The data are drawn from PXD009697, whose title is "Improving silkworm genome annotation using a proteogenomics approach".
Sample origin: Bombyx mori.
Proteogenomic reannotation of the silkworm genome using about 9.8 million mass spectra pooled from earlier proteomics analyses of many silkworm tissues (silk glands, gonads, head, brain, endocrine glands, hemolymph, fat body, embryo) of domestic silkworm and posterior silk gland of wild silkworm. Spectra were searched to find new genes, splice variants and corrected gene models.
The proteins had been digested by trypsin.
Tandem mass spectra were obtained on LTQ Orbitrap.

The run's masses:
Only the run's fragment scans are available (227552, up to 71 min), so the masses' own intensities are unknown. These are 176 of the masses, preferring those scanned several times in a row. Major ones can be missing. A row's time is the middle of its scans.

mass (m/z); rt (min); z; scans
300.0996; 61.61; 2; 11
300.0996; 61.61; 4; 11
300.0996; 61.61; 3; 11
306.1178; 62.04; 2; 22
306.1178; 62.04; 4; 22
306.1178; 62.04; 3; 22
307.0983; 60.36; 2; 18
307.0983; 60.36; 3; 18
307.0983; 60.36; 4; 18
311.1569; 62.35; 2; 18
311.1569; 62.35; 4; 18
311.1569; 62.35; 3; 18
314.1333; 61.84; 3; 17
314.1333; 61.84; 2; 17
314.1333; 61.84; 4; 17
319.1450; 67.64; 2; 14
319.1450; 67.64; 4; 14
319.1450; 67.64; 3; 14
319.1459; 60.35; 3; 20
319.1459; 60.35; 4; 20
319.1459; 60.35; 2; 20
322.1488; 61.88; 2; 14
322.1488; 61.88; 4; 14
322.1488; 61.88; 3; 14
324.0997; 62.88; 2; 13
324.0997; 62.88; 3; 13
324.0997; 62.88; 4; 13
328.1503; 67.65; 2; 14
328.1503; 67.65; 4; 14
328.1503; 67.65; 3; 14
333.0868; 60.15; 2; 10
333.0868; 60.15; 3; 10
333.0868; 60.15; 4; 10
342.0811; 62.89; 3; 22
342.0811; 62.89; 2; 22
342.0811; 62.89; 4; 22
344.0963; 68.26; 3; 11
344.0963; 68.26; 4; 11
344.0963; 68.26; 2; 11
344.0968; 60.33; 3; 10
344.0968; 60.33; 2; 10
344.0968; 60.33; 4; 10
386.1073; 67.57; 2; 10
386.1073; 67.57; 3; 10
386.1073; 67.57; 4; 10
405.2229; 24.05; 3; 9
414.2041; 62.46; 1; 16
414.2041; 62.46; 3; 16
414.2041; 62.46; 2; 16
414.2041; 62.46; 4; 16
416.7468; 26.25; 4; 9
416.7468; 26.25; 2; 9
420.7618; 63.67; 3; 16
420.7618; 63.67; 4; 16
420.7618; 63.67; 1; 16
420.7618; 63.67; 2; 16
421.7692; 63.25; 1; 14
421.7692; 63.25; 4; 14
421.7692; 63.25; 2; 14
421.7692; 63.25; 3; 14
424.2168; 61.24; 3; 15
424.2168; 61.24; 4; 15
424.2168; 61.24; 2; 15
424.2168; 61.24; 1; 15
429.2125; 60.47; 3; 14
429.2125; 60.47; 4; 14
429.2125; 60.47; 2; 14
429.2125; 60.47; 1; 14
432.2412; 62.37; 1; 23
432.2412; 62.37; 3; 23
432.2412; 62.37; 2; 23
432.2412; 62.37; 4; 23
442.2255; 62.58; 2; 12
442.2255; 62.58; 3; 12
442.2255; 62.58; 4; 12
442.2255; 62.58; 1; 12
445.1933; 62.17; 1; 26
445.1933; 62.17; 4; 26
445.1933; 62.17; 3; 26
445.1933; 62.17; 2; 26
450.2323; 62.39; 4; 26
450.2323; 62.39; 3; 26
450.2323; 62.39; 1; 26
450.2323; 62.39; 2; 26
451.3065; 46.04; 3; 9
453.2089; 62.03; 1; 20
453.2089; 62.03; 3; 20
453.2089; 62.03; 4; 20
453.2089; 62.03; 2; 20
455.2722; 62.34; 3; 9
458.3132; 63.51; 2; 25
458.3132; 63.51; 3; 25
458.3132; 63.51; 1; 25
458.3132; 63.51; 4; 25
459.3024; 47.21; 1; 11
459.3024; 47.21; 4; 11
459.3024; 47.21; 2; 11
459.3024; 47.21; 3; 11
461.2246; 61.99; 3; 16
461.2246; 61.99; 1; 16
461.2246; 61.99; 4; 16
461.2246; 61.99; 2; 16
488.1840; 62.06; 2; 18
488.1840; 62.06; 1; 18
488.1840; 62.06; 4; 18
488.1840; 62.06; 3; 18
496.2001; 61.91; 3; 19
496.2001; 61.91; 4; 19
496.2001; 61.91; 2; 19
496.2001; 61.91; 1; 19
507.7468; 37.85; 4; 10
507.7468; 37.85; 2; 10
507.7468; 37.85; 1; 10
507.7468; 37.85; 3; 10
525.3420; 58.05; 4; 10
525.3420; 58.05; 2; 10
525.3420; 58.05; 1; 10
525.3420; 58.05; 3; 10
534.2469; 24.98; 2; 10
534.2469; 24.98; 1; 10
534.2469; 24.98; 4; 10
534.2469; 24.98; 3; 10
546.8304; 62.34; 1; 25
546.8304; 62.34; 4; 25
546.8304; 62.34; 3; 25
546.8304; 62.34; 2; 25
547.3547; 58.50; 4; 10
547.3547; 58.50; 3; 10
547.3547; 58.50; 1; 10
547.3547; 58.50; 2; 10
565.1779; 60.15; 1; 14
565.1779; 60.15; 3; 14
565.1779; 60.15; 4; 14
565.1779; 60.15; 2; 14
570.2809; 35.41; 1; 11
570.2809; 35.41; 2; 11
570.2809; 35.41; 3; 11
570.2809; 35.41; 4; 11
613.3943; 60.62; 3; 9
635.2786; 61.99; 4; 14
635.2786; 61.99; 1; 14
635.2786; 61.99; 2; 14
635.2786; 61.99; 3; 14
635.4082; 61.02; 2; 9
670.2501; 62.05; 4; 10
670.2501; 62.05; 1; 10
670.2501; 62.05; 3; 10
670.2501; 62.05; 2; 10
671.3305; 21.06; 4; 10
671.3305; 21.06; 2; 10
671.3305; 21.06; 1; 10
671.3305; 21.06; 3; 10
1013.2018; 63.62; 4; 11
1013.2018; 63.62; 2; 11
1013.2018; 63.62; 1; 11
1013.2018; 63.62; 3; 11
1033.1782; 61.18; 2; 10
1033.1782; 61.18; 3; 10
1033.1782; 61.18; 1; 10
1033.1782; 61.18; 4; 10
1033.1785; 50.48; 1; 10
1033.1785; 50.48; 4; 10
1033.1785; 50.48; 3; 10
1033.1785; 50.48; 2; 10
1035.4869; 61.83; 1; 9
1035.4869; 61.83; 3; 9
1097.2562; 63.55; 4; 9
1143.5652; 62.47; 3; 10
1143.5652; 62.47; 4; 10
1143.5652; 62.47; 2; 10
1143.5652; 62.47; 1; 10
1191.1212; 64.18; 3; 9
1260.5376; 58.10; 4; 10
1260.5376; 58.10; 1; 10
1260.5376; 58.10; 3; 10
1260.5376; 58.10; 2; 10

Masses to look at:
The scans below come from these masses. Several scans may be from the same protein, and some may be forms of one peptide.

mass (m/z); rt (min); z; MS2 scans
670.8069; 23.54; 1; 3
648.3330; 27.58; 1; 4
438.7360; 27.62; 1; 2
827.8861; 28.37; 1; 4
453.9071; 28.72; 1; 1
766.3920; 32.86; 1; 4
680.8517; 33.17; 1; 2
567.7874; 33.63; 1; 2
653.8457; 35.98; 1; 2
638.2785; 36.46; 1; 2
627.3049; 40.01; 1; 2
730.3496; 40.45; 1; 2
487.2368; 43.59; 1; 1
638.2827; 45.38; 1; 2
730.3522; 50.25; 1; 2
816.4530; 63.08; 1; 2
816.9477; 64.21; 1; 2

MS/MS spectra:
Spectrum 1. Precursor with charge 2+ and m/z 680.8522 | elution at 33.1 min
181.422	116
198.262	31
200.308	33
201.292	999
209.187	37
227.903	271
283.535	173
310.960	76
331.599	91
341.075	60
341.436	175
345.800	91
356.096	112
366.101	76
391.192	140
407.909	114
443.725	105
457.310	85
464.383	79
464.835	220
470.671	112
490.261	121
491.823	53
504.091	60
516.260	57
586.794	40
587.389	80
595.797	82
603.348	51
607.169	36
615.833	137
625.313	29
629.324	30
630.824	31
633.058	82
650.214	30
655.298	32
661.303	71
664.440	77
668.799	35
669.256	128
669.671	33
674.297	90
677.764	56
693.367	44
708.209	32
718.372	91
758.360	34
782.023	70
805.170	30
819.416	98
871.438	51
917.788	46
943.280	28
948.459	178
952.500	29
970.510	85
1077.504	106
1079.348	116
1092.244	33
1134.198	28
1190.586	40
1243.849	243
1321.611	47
What each peak is: y3 +SQ[Deamidated]R 391.192; y4 +V 490.261; y5 +I 603.348; y6 +D 718.372; y7 +T 819.416; y8 +E 948.459; y9 +Q[Deamidated] 1077.504; y10 +L 1190.586; y10(2+) 595.797; b7 758.360; b8 +I 871.438; b9 +V 970.510; y10-18(2+) 586.794; b6-18 625.313; b9-18 952.500
First choice: VALQ[Deamidated]ETDIVSQ[Deamidated]R, very high
From: Uncharacterized protein (A0A8R1WJ24)

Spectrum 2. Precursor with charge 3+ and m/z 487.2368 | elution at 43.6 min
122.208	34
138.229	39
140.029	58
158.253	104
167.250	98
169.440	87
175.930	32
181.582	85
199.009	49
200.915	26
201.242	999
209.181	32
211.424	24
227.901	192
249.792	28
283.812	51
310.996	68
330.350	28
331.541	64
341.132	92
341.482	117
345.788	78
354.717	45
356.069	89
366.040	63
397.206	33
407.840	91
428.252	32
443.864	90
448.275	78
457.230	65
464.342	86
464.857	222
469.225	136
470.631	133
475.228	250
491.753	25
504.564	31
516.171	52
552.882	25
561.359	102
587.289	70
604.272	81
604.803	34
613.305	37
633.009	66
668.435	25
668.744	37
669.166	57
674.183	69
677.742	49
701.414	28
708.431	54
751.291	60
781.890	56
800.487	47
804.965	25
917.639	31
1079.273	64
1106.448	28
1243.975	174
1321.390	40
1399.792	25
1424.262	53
What each peak is: y4 448.275; y5 +I 561.359; y6 +F 708.431; y6(2+) 354.717; y7(2+) +F 428.252; b7 751.291; y11-17(2+) 613.305
First choice: DTN[Deamidated]GSQFFITTVK via the M+1 peak, very low; or DTN[Deamidated]GSQ[Deamidated]FFITTVK, very low
Deamidation and a 13C precursor both add about 1 Da.
From: Peptidyl-prolyl cis-trans isomerase (733019, Q1HPL6), if the peptide is right

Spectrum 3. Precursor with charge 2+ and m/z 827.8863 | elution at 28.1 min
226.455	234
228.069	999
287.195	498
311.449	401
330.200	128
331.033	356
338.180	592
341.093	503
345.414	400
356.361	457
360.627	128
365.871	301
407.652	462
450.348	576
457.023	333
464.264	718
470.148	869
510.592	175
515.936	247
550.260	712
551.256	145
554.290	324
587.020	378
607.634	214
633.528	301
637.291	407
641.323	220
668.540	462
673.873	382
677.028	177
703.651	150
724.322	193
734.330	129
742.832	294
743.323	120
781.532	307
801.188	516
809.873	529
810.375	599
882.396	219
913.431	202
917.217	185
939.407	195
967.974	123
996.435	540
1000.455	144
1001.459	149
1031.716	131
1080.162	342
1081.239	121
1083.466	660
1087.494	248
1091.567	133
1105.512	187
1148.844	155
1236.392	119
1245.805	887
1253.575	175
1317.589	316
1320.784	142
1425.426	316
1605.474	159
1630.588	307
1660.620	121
What each peak is: y2 +YR 338.180; y4 +PD 550.260; y5 +S 637.291; y6 +S 724.322; y8 +GT 882.396; y9 +G 939.407; y10 +G 996.435; y11 +S 1083.466; y13 +GL 1253.575; y16(2+) +SGS 742.832; b14 1105.512; b16 +PD 1317.589; b7-18 554.290; b8-18 641.323; b12-18 913.431; b13-18 1000.455; b14-18 1087.494; b13-18 iso1 1001.459
First choice: GLSGSGLSGGGTSSPDYR, very high
From: Uncharacterized protein (A0A8R1WJ24)

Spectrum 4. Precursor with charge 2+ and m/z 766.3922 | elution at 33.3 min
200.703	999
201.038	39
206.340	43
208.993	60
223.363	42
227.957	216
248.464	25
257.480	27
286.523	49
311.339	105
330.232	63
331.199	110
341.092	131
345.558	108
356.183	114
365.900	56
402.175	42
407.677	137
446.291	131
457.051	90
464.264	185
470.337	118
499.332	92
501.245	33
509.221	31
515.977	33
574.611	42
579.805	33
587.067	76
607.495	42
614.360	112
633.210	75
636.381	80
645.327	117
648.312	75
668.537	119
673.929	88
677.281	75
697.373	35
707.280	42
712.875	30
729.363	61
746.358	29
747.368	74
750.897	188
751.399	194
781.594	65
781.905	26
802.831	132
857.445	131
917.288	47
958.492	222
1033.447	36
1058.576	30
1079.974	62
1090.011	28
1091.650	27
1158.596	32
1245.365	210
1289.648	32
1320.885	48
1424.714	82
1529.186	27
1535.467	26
What each peak is: y4 499.332; y5 +D 614.360; y8 +GAN[Deamidated] 857.445; y9 +T 958.492; y11(2+) +TV 579.805; y12 +M 1289.648; y12(2+) 645.327; b10 1033.447
First choice: IEMTVTGAN[Deamidated]DRPVK, moderate
From: Peptidyl-prolyl cis-trans isomerase (733019, Q1HPL6), if the peptide is right

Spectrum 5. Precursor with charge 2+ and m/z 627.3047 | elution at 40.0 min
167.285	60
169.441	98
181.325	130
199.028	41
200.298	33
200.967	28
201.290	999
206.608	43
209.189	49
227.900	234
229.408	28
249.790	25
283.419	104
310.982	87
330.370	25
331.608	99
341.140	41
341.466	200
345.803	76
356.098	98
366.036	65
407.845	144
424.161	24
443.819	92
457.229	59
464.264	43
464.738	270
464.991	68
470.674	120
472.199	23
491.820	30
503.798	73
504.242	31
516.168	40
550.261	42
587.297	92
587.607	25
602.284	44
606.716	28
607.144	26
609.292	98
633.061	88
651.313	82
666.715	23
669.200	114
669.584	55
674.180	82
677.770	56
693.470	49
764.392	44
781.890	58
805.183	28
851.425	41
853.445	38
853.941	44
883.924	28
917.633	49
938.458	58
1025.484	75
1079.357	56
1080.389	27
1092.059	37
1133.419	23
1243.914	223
What each peak is: y4 550.261; y5 +T 651.313; y6 +L 764.392; y7 +S 851.425; y8 +S 938.458; y9 +S 1025.484; y9-18(2+) 504.242; b5-18 472.199
First choice: DLSSSLTC[+58.0055]TLR, high
From: Uncharacterized protein (A0A8R1WJ24)

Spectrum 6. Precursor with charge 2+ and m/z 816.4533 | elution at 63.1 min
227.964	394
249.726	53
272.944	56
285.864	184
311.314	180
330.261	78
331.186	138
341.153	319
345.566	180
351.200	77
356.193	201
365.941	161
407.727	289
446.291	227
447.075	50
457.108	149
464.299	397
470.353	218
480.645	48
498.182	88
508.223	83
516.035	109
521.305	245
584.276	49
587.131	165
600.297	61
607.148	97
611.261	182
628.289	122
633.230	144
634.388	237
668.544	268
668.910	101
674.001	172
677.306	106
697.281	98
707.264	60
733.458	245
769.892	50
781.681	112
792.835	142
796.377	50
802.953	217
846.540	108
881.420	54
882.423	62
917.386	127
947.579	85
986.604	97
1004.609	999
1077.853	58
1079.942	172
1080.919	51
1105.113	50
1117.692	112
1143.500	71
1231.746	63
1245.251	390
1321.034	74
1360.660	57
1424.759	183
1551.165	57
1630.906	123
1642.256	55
What each peak is: y3 +FGK 351.200; y5 +GL 521.305; y6 +I 634.388; y7 +V 733.458; y8 +I 846.540; y9 +T 947.579; y10 +G 1004.609; y11 +I 1117.692; b6 628.289; y10-18 986.604; b5-17 498.182; b6-17 611.261; b9-17 882.423; a6 600.297
First choice: IGDDNIGTIVIGLFGK, very high
From: Peptidyl-prolyl cis-trans isomerase (733019, Q1HPL6)

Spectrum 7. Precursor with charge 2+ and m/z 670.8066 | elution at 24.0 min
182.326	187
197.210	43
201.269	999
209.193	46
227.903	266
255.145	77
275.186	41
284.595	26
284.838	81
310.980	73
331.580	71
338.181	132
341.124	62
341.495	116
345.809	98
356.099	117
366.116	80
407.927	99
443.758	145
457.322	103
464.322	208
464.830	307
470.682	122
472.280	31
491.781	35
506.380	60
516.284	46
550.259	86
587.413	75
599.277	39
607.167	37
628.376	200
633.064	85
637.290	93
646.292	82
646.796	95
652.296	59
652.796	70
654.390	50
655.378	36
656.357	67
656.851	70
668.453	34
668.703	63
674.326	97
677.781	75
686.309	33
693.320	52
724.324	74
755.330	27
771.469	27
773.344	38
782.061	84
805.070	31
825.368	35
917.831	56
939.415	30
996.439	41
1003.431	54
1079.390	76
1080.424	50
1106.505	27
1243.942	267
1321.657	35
Compared with scan 3, this peptide measures about 314.16 Da lighter. The peaks in common include that scan's y2, y4, y5, y6, y9 and y10. Moved by the same mass: scan 3's b16 to 1003.431 (b12 here).
What each peak is: y2 +YR 338.181; y4 +PD 550.259; y5 +S 637.290; y6 +S 724.324; y7 +T 825.368; y9 +GG 939.415; y10 +G 996.439; b12 1003.431; b8-18 599.277; b9-18 686.309; b10-18 773.344
First choice: SGLSGGGTSSPDYR, high
From: Uncharacterized protein (A0A8R1WJ24)

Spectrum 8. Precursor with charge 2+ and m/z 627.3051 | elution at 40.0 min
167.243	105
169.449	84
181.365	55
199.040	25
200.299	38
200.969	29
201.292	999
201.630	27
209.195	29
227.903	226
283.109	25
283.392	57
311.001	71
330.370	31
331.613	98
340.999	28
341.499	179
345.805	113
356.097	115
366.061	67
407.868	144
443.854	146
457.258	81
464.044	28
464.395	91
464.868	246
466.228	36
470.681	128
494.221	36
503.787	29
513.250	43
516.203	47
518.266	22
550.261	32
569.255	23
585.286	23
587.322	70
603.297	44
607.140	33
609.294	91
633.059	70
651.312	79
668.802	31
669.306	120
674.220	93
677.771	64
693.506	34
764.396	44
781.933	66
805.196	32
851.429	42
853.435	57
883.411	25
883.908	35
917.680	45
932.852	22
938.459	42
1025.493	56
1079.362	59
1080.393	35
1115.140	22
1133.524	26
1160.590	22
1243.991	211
Same precursor as scan 5 and at about the same time. The peaks in common include that scan's y4, y5, y6, y7, y8 and y9.
What each peak is: y4 550.261; y5 +T 651.312; y6 +L 764.396; y7 +S 851.429; y8 +S 938.459; y9 +S 1025.493; y9(2+) 513.250; b6 603.297; b6-18 585.286
First choice: DLSSSLTC[+58.0055]TLR, high
From: Uncharacterized protein (A0A8R1WJ24)

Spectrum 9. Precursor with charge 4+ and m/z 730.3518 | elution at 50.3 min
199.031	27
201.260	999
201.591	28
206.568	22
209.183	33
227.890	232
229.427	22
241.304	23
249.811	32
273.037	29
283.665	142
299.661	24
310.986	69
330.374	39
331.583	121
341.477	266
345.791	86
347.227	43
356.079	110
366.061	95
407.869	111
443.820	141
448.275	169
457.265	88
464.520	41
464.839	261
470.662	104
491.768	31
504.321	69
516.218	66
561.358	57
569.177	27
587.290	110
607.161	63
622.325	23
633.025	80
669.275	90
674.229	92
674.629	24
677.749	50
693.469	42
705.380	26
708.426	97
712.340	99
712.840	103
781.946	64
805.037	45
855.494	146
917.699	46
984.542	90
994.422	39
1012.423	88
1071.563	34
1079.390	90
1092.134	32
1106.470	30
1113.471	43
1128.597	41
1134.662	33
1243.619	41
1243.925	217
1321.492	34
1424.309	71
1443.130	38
What each peak is: y3 +TVK 347.227; y4 +T 448.275; y5 +I 561.358; y6 +F 708.426; y7 +F 855.494; y8 +Q[Deamidated] 984.542; y9 +S 1071.563; y10 +G 1128.597
First choice: HYGAGWLSM[Oxidation]ANAGKDTNGSQ[Deamidated]FFITTVK, moderate
From: Peptidyl-prolyl cis-trans isomerase (733019, Q1HPL6), if the peptide is right

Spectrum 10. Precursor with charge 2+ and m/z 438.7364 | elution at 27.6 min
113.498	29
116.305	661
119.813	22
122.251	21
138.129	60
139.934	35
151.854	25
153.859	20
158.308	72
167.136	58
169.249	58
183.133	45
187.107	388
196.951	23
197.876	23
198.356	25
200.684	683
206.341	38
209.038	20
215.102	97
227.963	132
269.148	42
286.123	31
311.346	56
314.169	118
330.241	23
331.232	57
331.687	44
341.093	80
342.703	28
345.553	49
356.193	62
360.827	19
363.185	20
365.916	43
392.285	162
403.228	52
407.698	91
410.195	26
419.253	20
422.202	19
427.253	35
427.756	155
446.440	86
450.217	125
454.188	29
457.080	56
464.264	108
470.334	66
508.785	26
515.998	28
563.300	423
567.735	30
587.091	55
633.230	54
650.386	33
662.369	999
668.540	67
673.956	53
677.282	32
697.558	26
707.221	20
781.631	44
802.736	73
What each peak is: y3 +DTK 363.185; y4 +S 450.217; y5 +I 563.300; y6 +V 662.369; y6(2+) 331.687; b2 +DV 215.102; b3 +V 314.169; b4 +I 427.253; a2 187.107
First choice: DVVISDTK, moderate
From: Peptidyl-prolyl cis-trans isomerase (733019, Q1HPL6), if the peptide is right

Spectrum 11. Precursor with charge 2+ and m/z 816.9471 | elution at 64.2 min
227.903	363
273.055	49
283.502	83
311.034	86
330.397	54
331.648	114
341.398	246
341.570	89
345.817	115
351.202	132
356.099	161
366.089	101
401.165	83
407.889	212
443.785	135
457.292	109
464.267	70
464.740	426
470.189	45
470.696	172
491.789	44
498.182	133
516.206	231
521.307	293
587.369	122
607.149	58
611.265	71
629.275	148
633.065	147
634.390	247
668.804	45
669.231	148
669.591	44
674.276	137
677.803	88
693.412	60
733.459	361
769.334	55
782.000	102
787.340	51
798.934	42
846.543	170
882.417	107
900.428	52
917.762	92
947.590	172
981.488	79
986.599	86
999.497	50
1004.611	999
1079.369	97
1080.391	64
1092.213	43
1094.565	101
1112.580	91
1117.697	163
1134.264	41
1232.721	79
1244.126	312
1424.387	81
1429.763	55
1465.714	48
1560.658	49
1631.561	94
Compared with scan 6, this peptide measures about 0.99 Da heavier. The peaks in common include scan 6's y3, y5, y6, y7, y8, y9, y10 and y11. Shifted by that mass: scan 6's b6 to 629.275.
What each peak is: y3 +FGK 351.202; y5 +GL 521.307; y6 +I 634.390; y7 +V 733.459; y8 +I 846.543; y9 +T 947.590; y10 +G 1004.611; y11 +I 1117.697; y12 +N[Deamidated] 1232.721; b4 401.165; b6 +N[Deamidated]I 629.275; b8 +GT 787.340; b9 +I 900.428; b10 +V 999.497; b11 +I 1112.580; b14 +GLF 1429.763; y10-18 986.599; b5-18 498.182; b6-18 611.265; b8-18 769.334; b9-18 882.417; b10-18 981.488; b11-18 1094.565
First choice: IGDDN[Deamidated]IGTIVIGLFGK, very high
From: Peptidyl-prolyl cis-trans isomerase (733019, Q1HPL6)

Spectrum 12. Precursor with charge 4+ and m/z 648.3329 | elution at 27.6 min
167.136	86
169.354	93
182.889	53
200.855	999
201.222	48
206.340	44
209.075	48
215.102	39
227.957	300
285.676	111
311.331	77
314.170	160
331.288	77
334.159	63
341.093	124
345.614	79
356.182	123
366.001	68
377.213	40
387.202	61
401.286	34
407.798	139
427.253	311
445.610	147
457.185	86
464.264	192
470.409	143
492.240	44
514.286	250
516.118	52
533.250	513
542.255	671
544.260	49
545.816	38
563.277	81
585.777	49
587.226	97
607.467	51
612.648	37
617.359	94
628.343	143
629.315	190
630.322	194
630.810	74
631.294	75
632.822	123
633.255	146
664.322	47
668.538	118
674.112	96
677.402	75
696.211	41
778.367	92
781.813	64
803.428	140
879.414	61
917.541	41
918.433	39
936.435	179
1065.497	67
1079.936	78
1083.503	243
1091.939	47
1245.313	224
What each peak is: -
First choice: no reliable match

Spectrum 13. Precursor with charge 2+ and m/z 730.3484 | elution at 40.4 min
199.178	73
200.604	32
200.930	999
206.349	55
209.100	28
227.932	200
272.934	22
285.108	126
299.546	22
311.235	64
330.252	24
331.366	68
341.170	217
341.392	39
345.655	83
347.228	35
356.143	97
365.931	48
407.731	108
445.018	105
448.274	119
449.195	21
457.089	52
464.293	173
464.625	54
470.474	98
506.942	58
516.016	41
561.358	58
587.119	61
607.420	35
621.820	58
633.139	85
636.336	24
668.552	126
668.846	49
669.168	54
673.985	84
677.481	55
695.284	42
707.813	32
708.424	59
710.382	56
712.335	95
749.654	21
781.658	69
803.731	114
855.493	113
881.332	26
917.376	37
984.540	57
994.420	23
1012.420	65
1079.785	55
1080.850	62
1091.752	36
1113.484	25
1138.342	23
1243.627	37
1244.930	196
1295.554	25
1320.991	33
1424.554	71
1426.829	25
What each peak is: y3 +TVK 347.228; y4 +T 448.274; y5 +I 561.358; y6 +F 708.424; y7 +F 855.493; y8 +Q[Deamidated] 984.540; y11 +N[Deamidated]GS 1243.627; b9 1012.420; b10 +T 1113.484; b8-18 881.332; b9-18 994.420; b12-18 1295.554
First choice: DTN[Deamidated]GSQ[Deamidated]FFITTVK, high
From: Peptidyl-prolyl cis-trans isomerase (733019, Q1HPL6)

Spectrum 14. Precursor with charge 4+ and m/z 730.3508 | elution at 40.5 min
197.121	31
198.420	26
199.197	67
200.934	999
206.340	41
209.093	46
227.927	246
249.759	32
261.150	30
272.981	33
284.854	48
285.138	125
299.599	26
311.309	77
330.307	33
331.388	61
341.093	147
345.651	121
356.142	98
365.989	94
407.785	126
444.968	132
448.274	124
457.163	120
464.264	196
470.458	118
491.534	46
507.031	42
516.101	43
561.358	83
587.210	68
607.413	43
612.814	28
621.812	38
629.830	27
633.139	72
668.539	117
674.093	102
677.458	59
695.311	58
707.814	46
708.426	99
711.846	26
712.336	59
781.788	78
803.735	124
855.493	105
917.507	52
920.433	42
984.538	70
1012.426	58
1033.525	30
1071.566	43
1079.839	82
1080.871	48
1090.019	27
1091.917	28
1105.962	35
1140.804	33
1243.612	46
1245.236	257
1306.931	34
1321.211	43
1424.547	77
Compared with scan 13, the neutral mass is about 1458.69 Da heavier. Shared peaks include scan 13's y4, y5, y6, y7 and y8.
What each peak is: y4 448.274; y5 +I 561.358; y6 +F 708.426; y7 +F 855.493; y8 +Q[Deamidated] 984.538; y9 +S 1071.566; y11-18(2+) 612.814
First choice: HYGAGWLSM[Oxidation]ANAGKDTNGSQ[Deamidated]FFITTVK, moderate; or HYGAGWLSM[Oxidation]ANAGKDTN[Deamidated]GSQFFITTVK, very low; or HYGAGWLSM[Oxidation]ANAGKDTNGSQFFITTVK via the M+1 peak, very low
From: Peptidyl-prolyl cis-trans isomerase (733019, Q1HPL6)

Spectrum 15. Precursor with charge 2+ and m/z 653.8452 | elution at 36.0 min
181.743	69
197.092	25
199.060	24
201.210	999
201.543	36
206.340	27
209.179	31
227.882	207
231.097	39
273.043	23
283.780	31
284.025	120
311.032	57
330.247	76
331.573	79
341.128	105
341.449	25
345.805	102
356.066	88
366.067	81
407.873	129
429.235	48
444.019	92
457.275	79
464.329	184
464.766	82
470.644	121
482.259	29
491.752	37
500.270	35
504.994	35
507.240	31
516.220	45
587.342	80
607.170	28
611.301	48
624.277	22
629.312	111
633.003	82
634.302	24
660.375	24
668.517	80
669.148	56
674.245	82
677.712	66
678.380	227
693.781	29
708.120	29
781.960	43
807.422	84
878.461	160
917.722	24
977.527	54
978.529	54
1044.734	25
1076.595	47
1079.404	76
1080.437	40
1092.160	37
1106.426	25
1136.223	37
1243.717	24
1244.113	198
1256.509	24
What each peak is: y6 678.380; y7 +E 807.422; y8 +A 878.461; y9 +V 977.527; y10 +V 1076.595; b2 +TE 231.097; b4 +VV 429.235; b5 +A 500.270; b6 +E 629.312; y6-18 660.375; b5-18 482.259; b6-18 611.301; y9 iso1 978.529
First choice: TEVVAEPFSVTK, high
From: Peptidyl-prolyl cis-trans isomerase (733019, Q1HPL6)

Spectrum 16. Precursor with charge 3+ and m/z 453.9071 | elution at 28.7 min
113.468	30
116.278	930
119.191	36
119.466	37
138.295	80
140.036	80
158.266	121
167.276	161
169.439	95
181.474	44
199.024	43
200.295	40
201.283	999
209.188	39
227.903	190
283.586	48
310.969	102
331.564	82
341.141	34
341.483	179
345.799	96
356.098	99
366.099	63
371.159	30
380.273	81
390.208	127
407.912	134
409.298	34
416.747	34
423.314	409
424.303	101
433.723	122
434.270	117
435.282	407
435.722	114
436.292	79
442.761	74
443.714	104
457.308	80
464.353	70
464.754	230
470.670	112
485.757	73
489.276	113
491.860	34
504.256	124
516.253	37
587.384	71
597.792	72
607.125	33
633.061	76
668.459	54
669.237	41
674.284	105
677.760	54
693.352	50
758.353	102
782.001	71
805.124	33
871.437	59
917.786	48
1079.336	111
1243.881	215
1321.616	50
What each peak is: -
First choice: no peptide assigned

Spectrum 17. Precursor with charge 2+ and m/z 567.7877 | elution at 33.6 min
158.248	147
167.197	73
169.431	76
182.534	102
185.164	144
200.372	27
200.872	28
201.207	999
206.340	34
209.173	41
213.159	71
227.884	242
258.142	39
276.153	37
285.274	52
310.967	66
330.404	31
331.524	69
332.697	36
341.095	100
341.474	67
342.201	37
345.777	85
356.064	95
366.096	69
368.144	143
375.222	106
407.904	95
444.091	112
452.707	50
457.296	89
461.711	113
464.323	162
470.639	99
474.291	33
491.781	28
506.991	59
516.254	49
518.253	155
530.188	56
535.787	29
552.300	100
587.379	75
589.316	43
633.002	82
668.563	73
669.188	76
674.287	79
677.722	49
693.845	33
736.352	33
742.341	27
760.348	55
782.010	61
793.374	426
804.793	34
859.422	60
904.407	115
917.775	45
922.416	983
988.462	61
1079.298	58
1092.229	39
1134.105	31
What each peak is: y2 +Q[Deamidated]K 276.153; y3 +V 375.222; y4 +V 474.291; y5 +D 589.316; y6 +M[Oxidation] 736.352; y7 +G 793.374; y8 +E 922.416; y8(2+) 461.711; y9(2+) +L 518.253; b2 +VL 213.159; b3 +E 342.201; b7 760.348; b8 +V 859.422; b9 +Q[Deamidated] 988.462; y2-18 258.142; y8-18 904.407; y8-18(2+) 452.707; b7-18 742.341; a2 185.164; precursor-64(2+) 535.787
First choice: VLEGM[Oxidation]DVVQ[Deamidated]K, very high
From: Peptidyl-prolyl cis-trans isomerase (733019, Q1HPL6)

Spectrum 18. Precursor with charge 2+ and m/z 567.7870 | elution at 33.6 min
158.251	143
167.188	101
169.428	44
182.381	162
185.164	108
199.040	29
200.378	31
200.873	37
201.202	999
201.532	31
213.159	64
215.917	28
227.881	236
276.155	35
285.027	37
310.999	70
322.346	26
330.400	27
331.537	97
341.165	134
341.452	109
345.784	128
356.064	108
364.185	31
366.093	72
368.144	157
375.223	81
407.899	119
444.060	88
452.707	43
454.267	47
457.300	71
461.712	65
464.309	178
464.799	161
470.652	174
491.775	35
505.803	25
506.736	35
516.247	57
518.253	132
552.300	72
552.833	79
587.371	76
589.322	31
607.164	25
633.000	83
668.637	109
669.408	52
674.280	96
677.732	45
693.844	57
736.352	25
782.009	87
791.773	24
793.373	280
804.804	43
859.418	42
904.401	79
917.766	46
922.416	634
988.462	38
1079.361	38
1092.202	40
Same precursor as scan 17 and at about the same time. Recurring here: that scan's y2, y3, y5, y6, y7, y8, y8(2+) and y9(2+).
What each peak is: y2 +Q[Deamidated]K 276.155; y3 +V 375.223; y5 +DV 589.322; y6 +M[Oxidation] 736.352; y7 +G 793.373; y8 +E 922.416; y8(2+) 461.712; y9(2+) +L 518.253; b2 +VL 213.159; b8 859.418; b9 +Q[Deamidated] 988.462; y8-18 904.401; y8-18(2+) 452.707; a2 185.164
First choice: VLEGM[Oxidation]DVVQ[Deamidated]K, very high
From: Peptidyl-prolyl cis-trans isomerase (733019, Q1HPL6)

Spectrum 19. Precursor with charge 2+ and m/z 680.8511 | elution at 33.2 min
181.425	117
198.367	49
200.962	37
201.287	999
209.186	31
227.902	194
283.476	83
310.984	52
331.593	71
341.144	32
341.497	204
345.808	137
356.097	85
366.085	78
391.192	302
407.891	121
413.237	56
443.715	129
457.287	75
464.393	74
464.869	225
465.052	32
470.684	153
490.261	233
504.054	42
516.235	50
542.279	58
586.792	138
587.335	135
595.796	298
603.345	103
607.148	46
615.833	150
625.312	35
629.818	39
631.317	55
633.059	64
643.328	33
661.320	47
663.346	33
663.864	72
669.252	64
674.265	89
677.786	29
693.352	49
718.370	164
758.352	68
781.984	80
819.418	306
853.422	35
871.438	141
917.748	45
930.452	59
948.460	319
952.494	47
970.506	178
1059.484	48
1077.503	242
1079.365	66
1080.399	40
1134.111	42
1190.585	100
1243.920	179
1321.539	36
The same precursor as scan 1 and at about the same time. Shared peaks include that scan's y4, y5, y6, y7, y8, y9, y10 and y10(2+).
What each peak is: y3 +SQ[Deamidated]R 391.192; y4 +V 490.261; y5 +I 603.345; y6 +D 718.370; y7 +T 819.418; y8 +E 948.460; y9 +Q[Deamidated] 1077.503; y10 +L 1190.585; y10(2+) 595.796; y11(2+) +A 631.317; b4 413.237; b5 +E 542.279; b6 +T 643.328; b7 +D 758.352; b8 +I 871.438; b9 +V 970.506; y8-18 930.452; y9-18 1059.484; y10-18(2+) 586.792; b6-18 625.312; b8-18 853.422; b9-18 952.494
First choice: VALQ[Deamidated]ETDIVSQ[Deamidated]R, very high
From: Uncharacterized protein (A0A8R1WJ24)

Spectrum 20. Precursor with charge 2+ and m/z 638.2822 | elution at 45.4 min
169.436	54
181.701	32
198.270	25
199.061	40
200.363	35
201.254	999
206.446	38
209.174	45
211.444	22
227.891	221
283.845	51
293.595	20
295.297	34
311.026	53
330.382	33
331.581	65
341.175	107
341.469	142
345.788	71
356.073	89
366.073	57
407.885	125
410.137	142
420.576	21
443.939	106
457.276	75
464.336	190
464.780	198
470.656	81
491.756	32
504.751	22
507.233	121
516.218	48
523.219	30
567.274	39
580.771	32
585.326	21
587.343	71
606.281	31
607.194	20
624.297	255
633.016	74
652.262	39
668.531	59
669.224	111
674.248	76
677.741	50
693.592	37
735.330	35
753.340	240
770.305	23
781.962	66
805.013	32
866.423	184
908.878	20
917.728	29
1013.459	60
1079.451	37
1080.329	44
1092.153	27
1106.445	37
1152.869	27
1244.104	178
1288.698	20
What each peak is: y5 567.274; y6 +G 624.297; y7 +Q[Deamidated] 753.340; y8 +I 866.423; y9 +M[Oxidation] 1013.459; y9(2+) 507.233; y10(2+) +F 580.771; b3 +N[Deamidated]FM[Oxidation] 410.137; b4 +I 523.219; b5 +Q[Deamidated] 652.262; y6-18 606.281; y7-18 735.330
First choice: N[Deamidated]FM[Oxidation]IQ[Deamidated]GGDFTK, very high
From: Peptidyl-prolyl cis-trans isomerase (733019, Q1HPL6)

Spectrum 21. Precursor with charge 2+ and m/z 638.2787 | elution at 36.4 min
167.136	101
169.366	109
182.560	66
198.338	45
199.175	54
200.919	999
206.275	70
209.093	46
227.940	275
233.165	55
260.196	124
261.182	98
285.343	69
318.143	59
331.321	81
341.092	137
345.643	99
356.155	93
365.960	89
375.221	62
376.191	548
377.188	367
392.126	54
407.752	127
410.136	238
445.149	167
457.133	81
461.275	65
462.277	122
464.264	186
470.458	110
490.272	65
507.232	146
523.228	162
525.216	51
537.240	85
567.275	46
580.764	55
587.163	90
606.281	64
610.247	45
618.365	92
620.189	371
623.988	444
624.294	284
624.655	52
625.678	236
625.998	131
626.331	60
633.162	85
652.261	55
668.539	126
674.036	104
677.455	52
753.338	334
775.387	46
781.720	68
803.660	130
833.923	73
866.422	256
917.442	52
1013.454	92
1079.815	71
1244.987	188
The same precursor as scan 20, but 9 min earlier. Recurring here: scan 20's b5, y5, y6, y7, y8, y9, y9(2+) and y10(2+).
What each peak is: y5 567.275; y6 +G 624.294; y7 +Q[Deamidated] 753.338; y8 +I 866.422; y9 +M[Oxidation] 1013.454; y9(2+) 507.232; y10(2+) +F 580.764; b3 +N[Deamidated]FM[Oxidation] 410.136; b5 +IQ[Deamidated] 652.261; y6-18 606.281; b3-18 392.126
First choice: N[Deamidated]FM[Oxidation]IQ[Deamidated]GGDFTK, very high
From: Peptidyl-prolyl cis-trans isomerase (733019, Q1HPL6)

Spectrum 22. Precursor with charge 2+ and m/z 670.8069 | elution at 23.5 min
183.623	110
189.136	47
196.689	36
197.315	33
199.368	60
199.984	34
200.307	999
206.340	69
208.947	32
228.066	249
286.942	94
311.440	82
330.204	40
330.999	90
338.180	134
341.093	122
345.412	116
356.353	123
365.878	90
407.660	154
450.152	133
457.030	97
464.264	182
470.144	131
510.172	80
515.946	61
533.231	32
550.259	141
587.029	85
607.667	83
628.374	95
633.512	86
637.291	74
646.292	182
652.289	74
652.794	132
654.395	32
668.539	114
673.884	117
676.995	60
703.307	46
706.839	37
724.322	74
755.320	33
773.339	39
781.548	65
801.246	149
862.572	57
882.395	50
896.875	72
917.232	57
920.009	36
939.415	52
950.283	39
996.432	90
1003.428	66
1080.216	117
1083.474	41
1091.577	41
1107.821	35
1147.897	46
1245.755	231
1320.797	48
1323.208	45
The same precursor as scan 7. Shared peaks include scan 7's b12, y2, y4, y5, y6, y9 and y10.
What each peak is: y2 +YR 338.180; y4 +PD 550.259; y5 +S 637.291; y6 +S 724.322; y8 +GT 882.395; y9 +G 939.415; y10 +G 996.432; y11 +S 1083.474; b12 1003.428; y4-17 533.231; b10-18 773.339
First choice: SGLSGGGTSSPDYR, high
From: Uncharacterized protein (A0A8R1WJ24)

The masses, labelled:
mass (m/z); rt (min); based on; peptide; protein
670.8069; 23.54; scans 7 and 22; SGLSGGGTSSPDYR; Uncharacterized protein (A0A8R1WJ24)
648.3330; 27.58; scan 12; unknown; -
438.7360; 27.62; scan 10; DVVISDTK (uncertain); Peptidyl-prolyl cis-trans isomerase (Q1HPL6), if the peptide is right
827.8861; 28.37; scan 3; GLSGSGLSGGGTSSPDYR; Uncharacterized protein (A0A8R1WJ24)
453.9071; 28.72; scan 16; unknown; -
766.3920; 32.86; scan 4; IEMTVTGAN[Deamidated]DRPVK (uncertain); Peptidyl-prolyl cis-trans isomerase (Q1HPL6), if the peptide is right
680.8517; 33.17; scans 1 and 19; VALQ[Deamidated]ETDIVSQ[Deamidated]R; Uncharacterized protein (A0A8R1WJ24)
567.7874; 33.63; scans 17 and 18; VLEGM[Oxidation]DVVQ[Deamidated]K; Peptidyl-prolyl cis-trans isomerase (Q1HPL6)
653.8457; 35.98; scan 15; TEVVAEPFSVTK; Peptidyl-prolyl cis-trans isomerase (Q1HPL6)
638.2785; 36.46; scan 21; N[Deamidated]FM[Oxidation]IQ[Deamidated]GGDFTK; Peptidyl-prolyl cis-trans isomerase (Q1HPL6)
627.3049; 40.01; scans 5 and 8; DLSSSLTC[+58.0055]TLR; Uncharacterized protein (A0A8R1WJ24)
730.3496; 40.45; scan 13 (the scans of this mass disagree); DTN[Deamidated]GSQ[Deamidated]FFITTVK; Peptidyl-prolyl cis-trans isomerase (Q1HPL6)
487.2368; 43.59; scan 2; DTN[Deamidated]GSQFFITTVK via the M+1 peak (only a guess); Peptidyl-prolyl cis-trans isomerase (Q1HPL6), if the peptide is right
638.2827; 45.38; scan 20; N[Deamidated]FM[Oxidation]IQ[Deamidated]GGDFTK; Peptidyl-prolyl cis-trans isomerase (Q1HPL6)
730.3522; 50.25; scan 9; HYGAGWLSM[Oxidation]ANAGKDTNGSQ[Deamidated]FFITTVK (uncertain); Peptidyl-prolyl cis-trans isomerase (Q1HPL6), if the peptide is right
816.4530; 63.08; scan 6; IGDDNIGTIVIGLFGK; Peptidyl-prolyl cis-trans isomerase (Q1HPL6)
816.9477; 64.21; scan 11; IGDDN[Deamidated]IGTIVIGLFGK; Peptidyl-prolyl cis-trans isomerase (Q1HPL6)

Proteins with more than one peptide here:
- Scans 1, 3, 5, 7, 8, 19 and 22: 4 peptides of Uncharacterized protein (A0A8R1WJ24). These scans cover residues 19-30, 36-46 and 95-112 of its 139 residues.
- Scans 6, 11, 13, 14, 15, 17, 18, 20 and 21: 6 peptides of Peptidyl-prolyl cis-trans isomerase (733019, Q1HPL6). These scans cover residues 38-53, 85-95, 118-144, 158-167 and 190-201 of its 205 residues. Scans 2, 4, 9 and 10 may belong here too.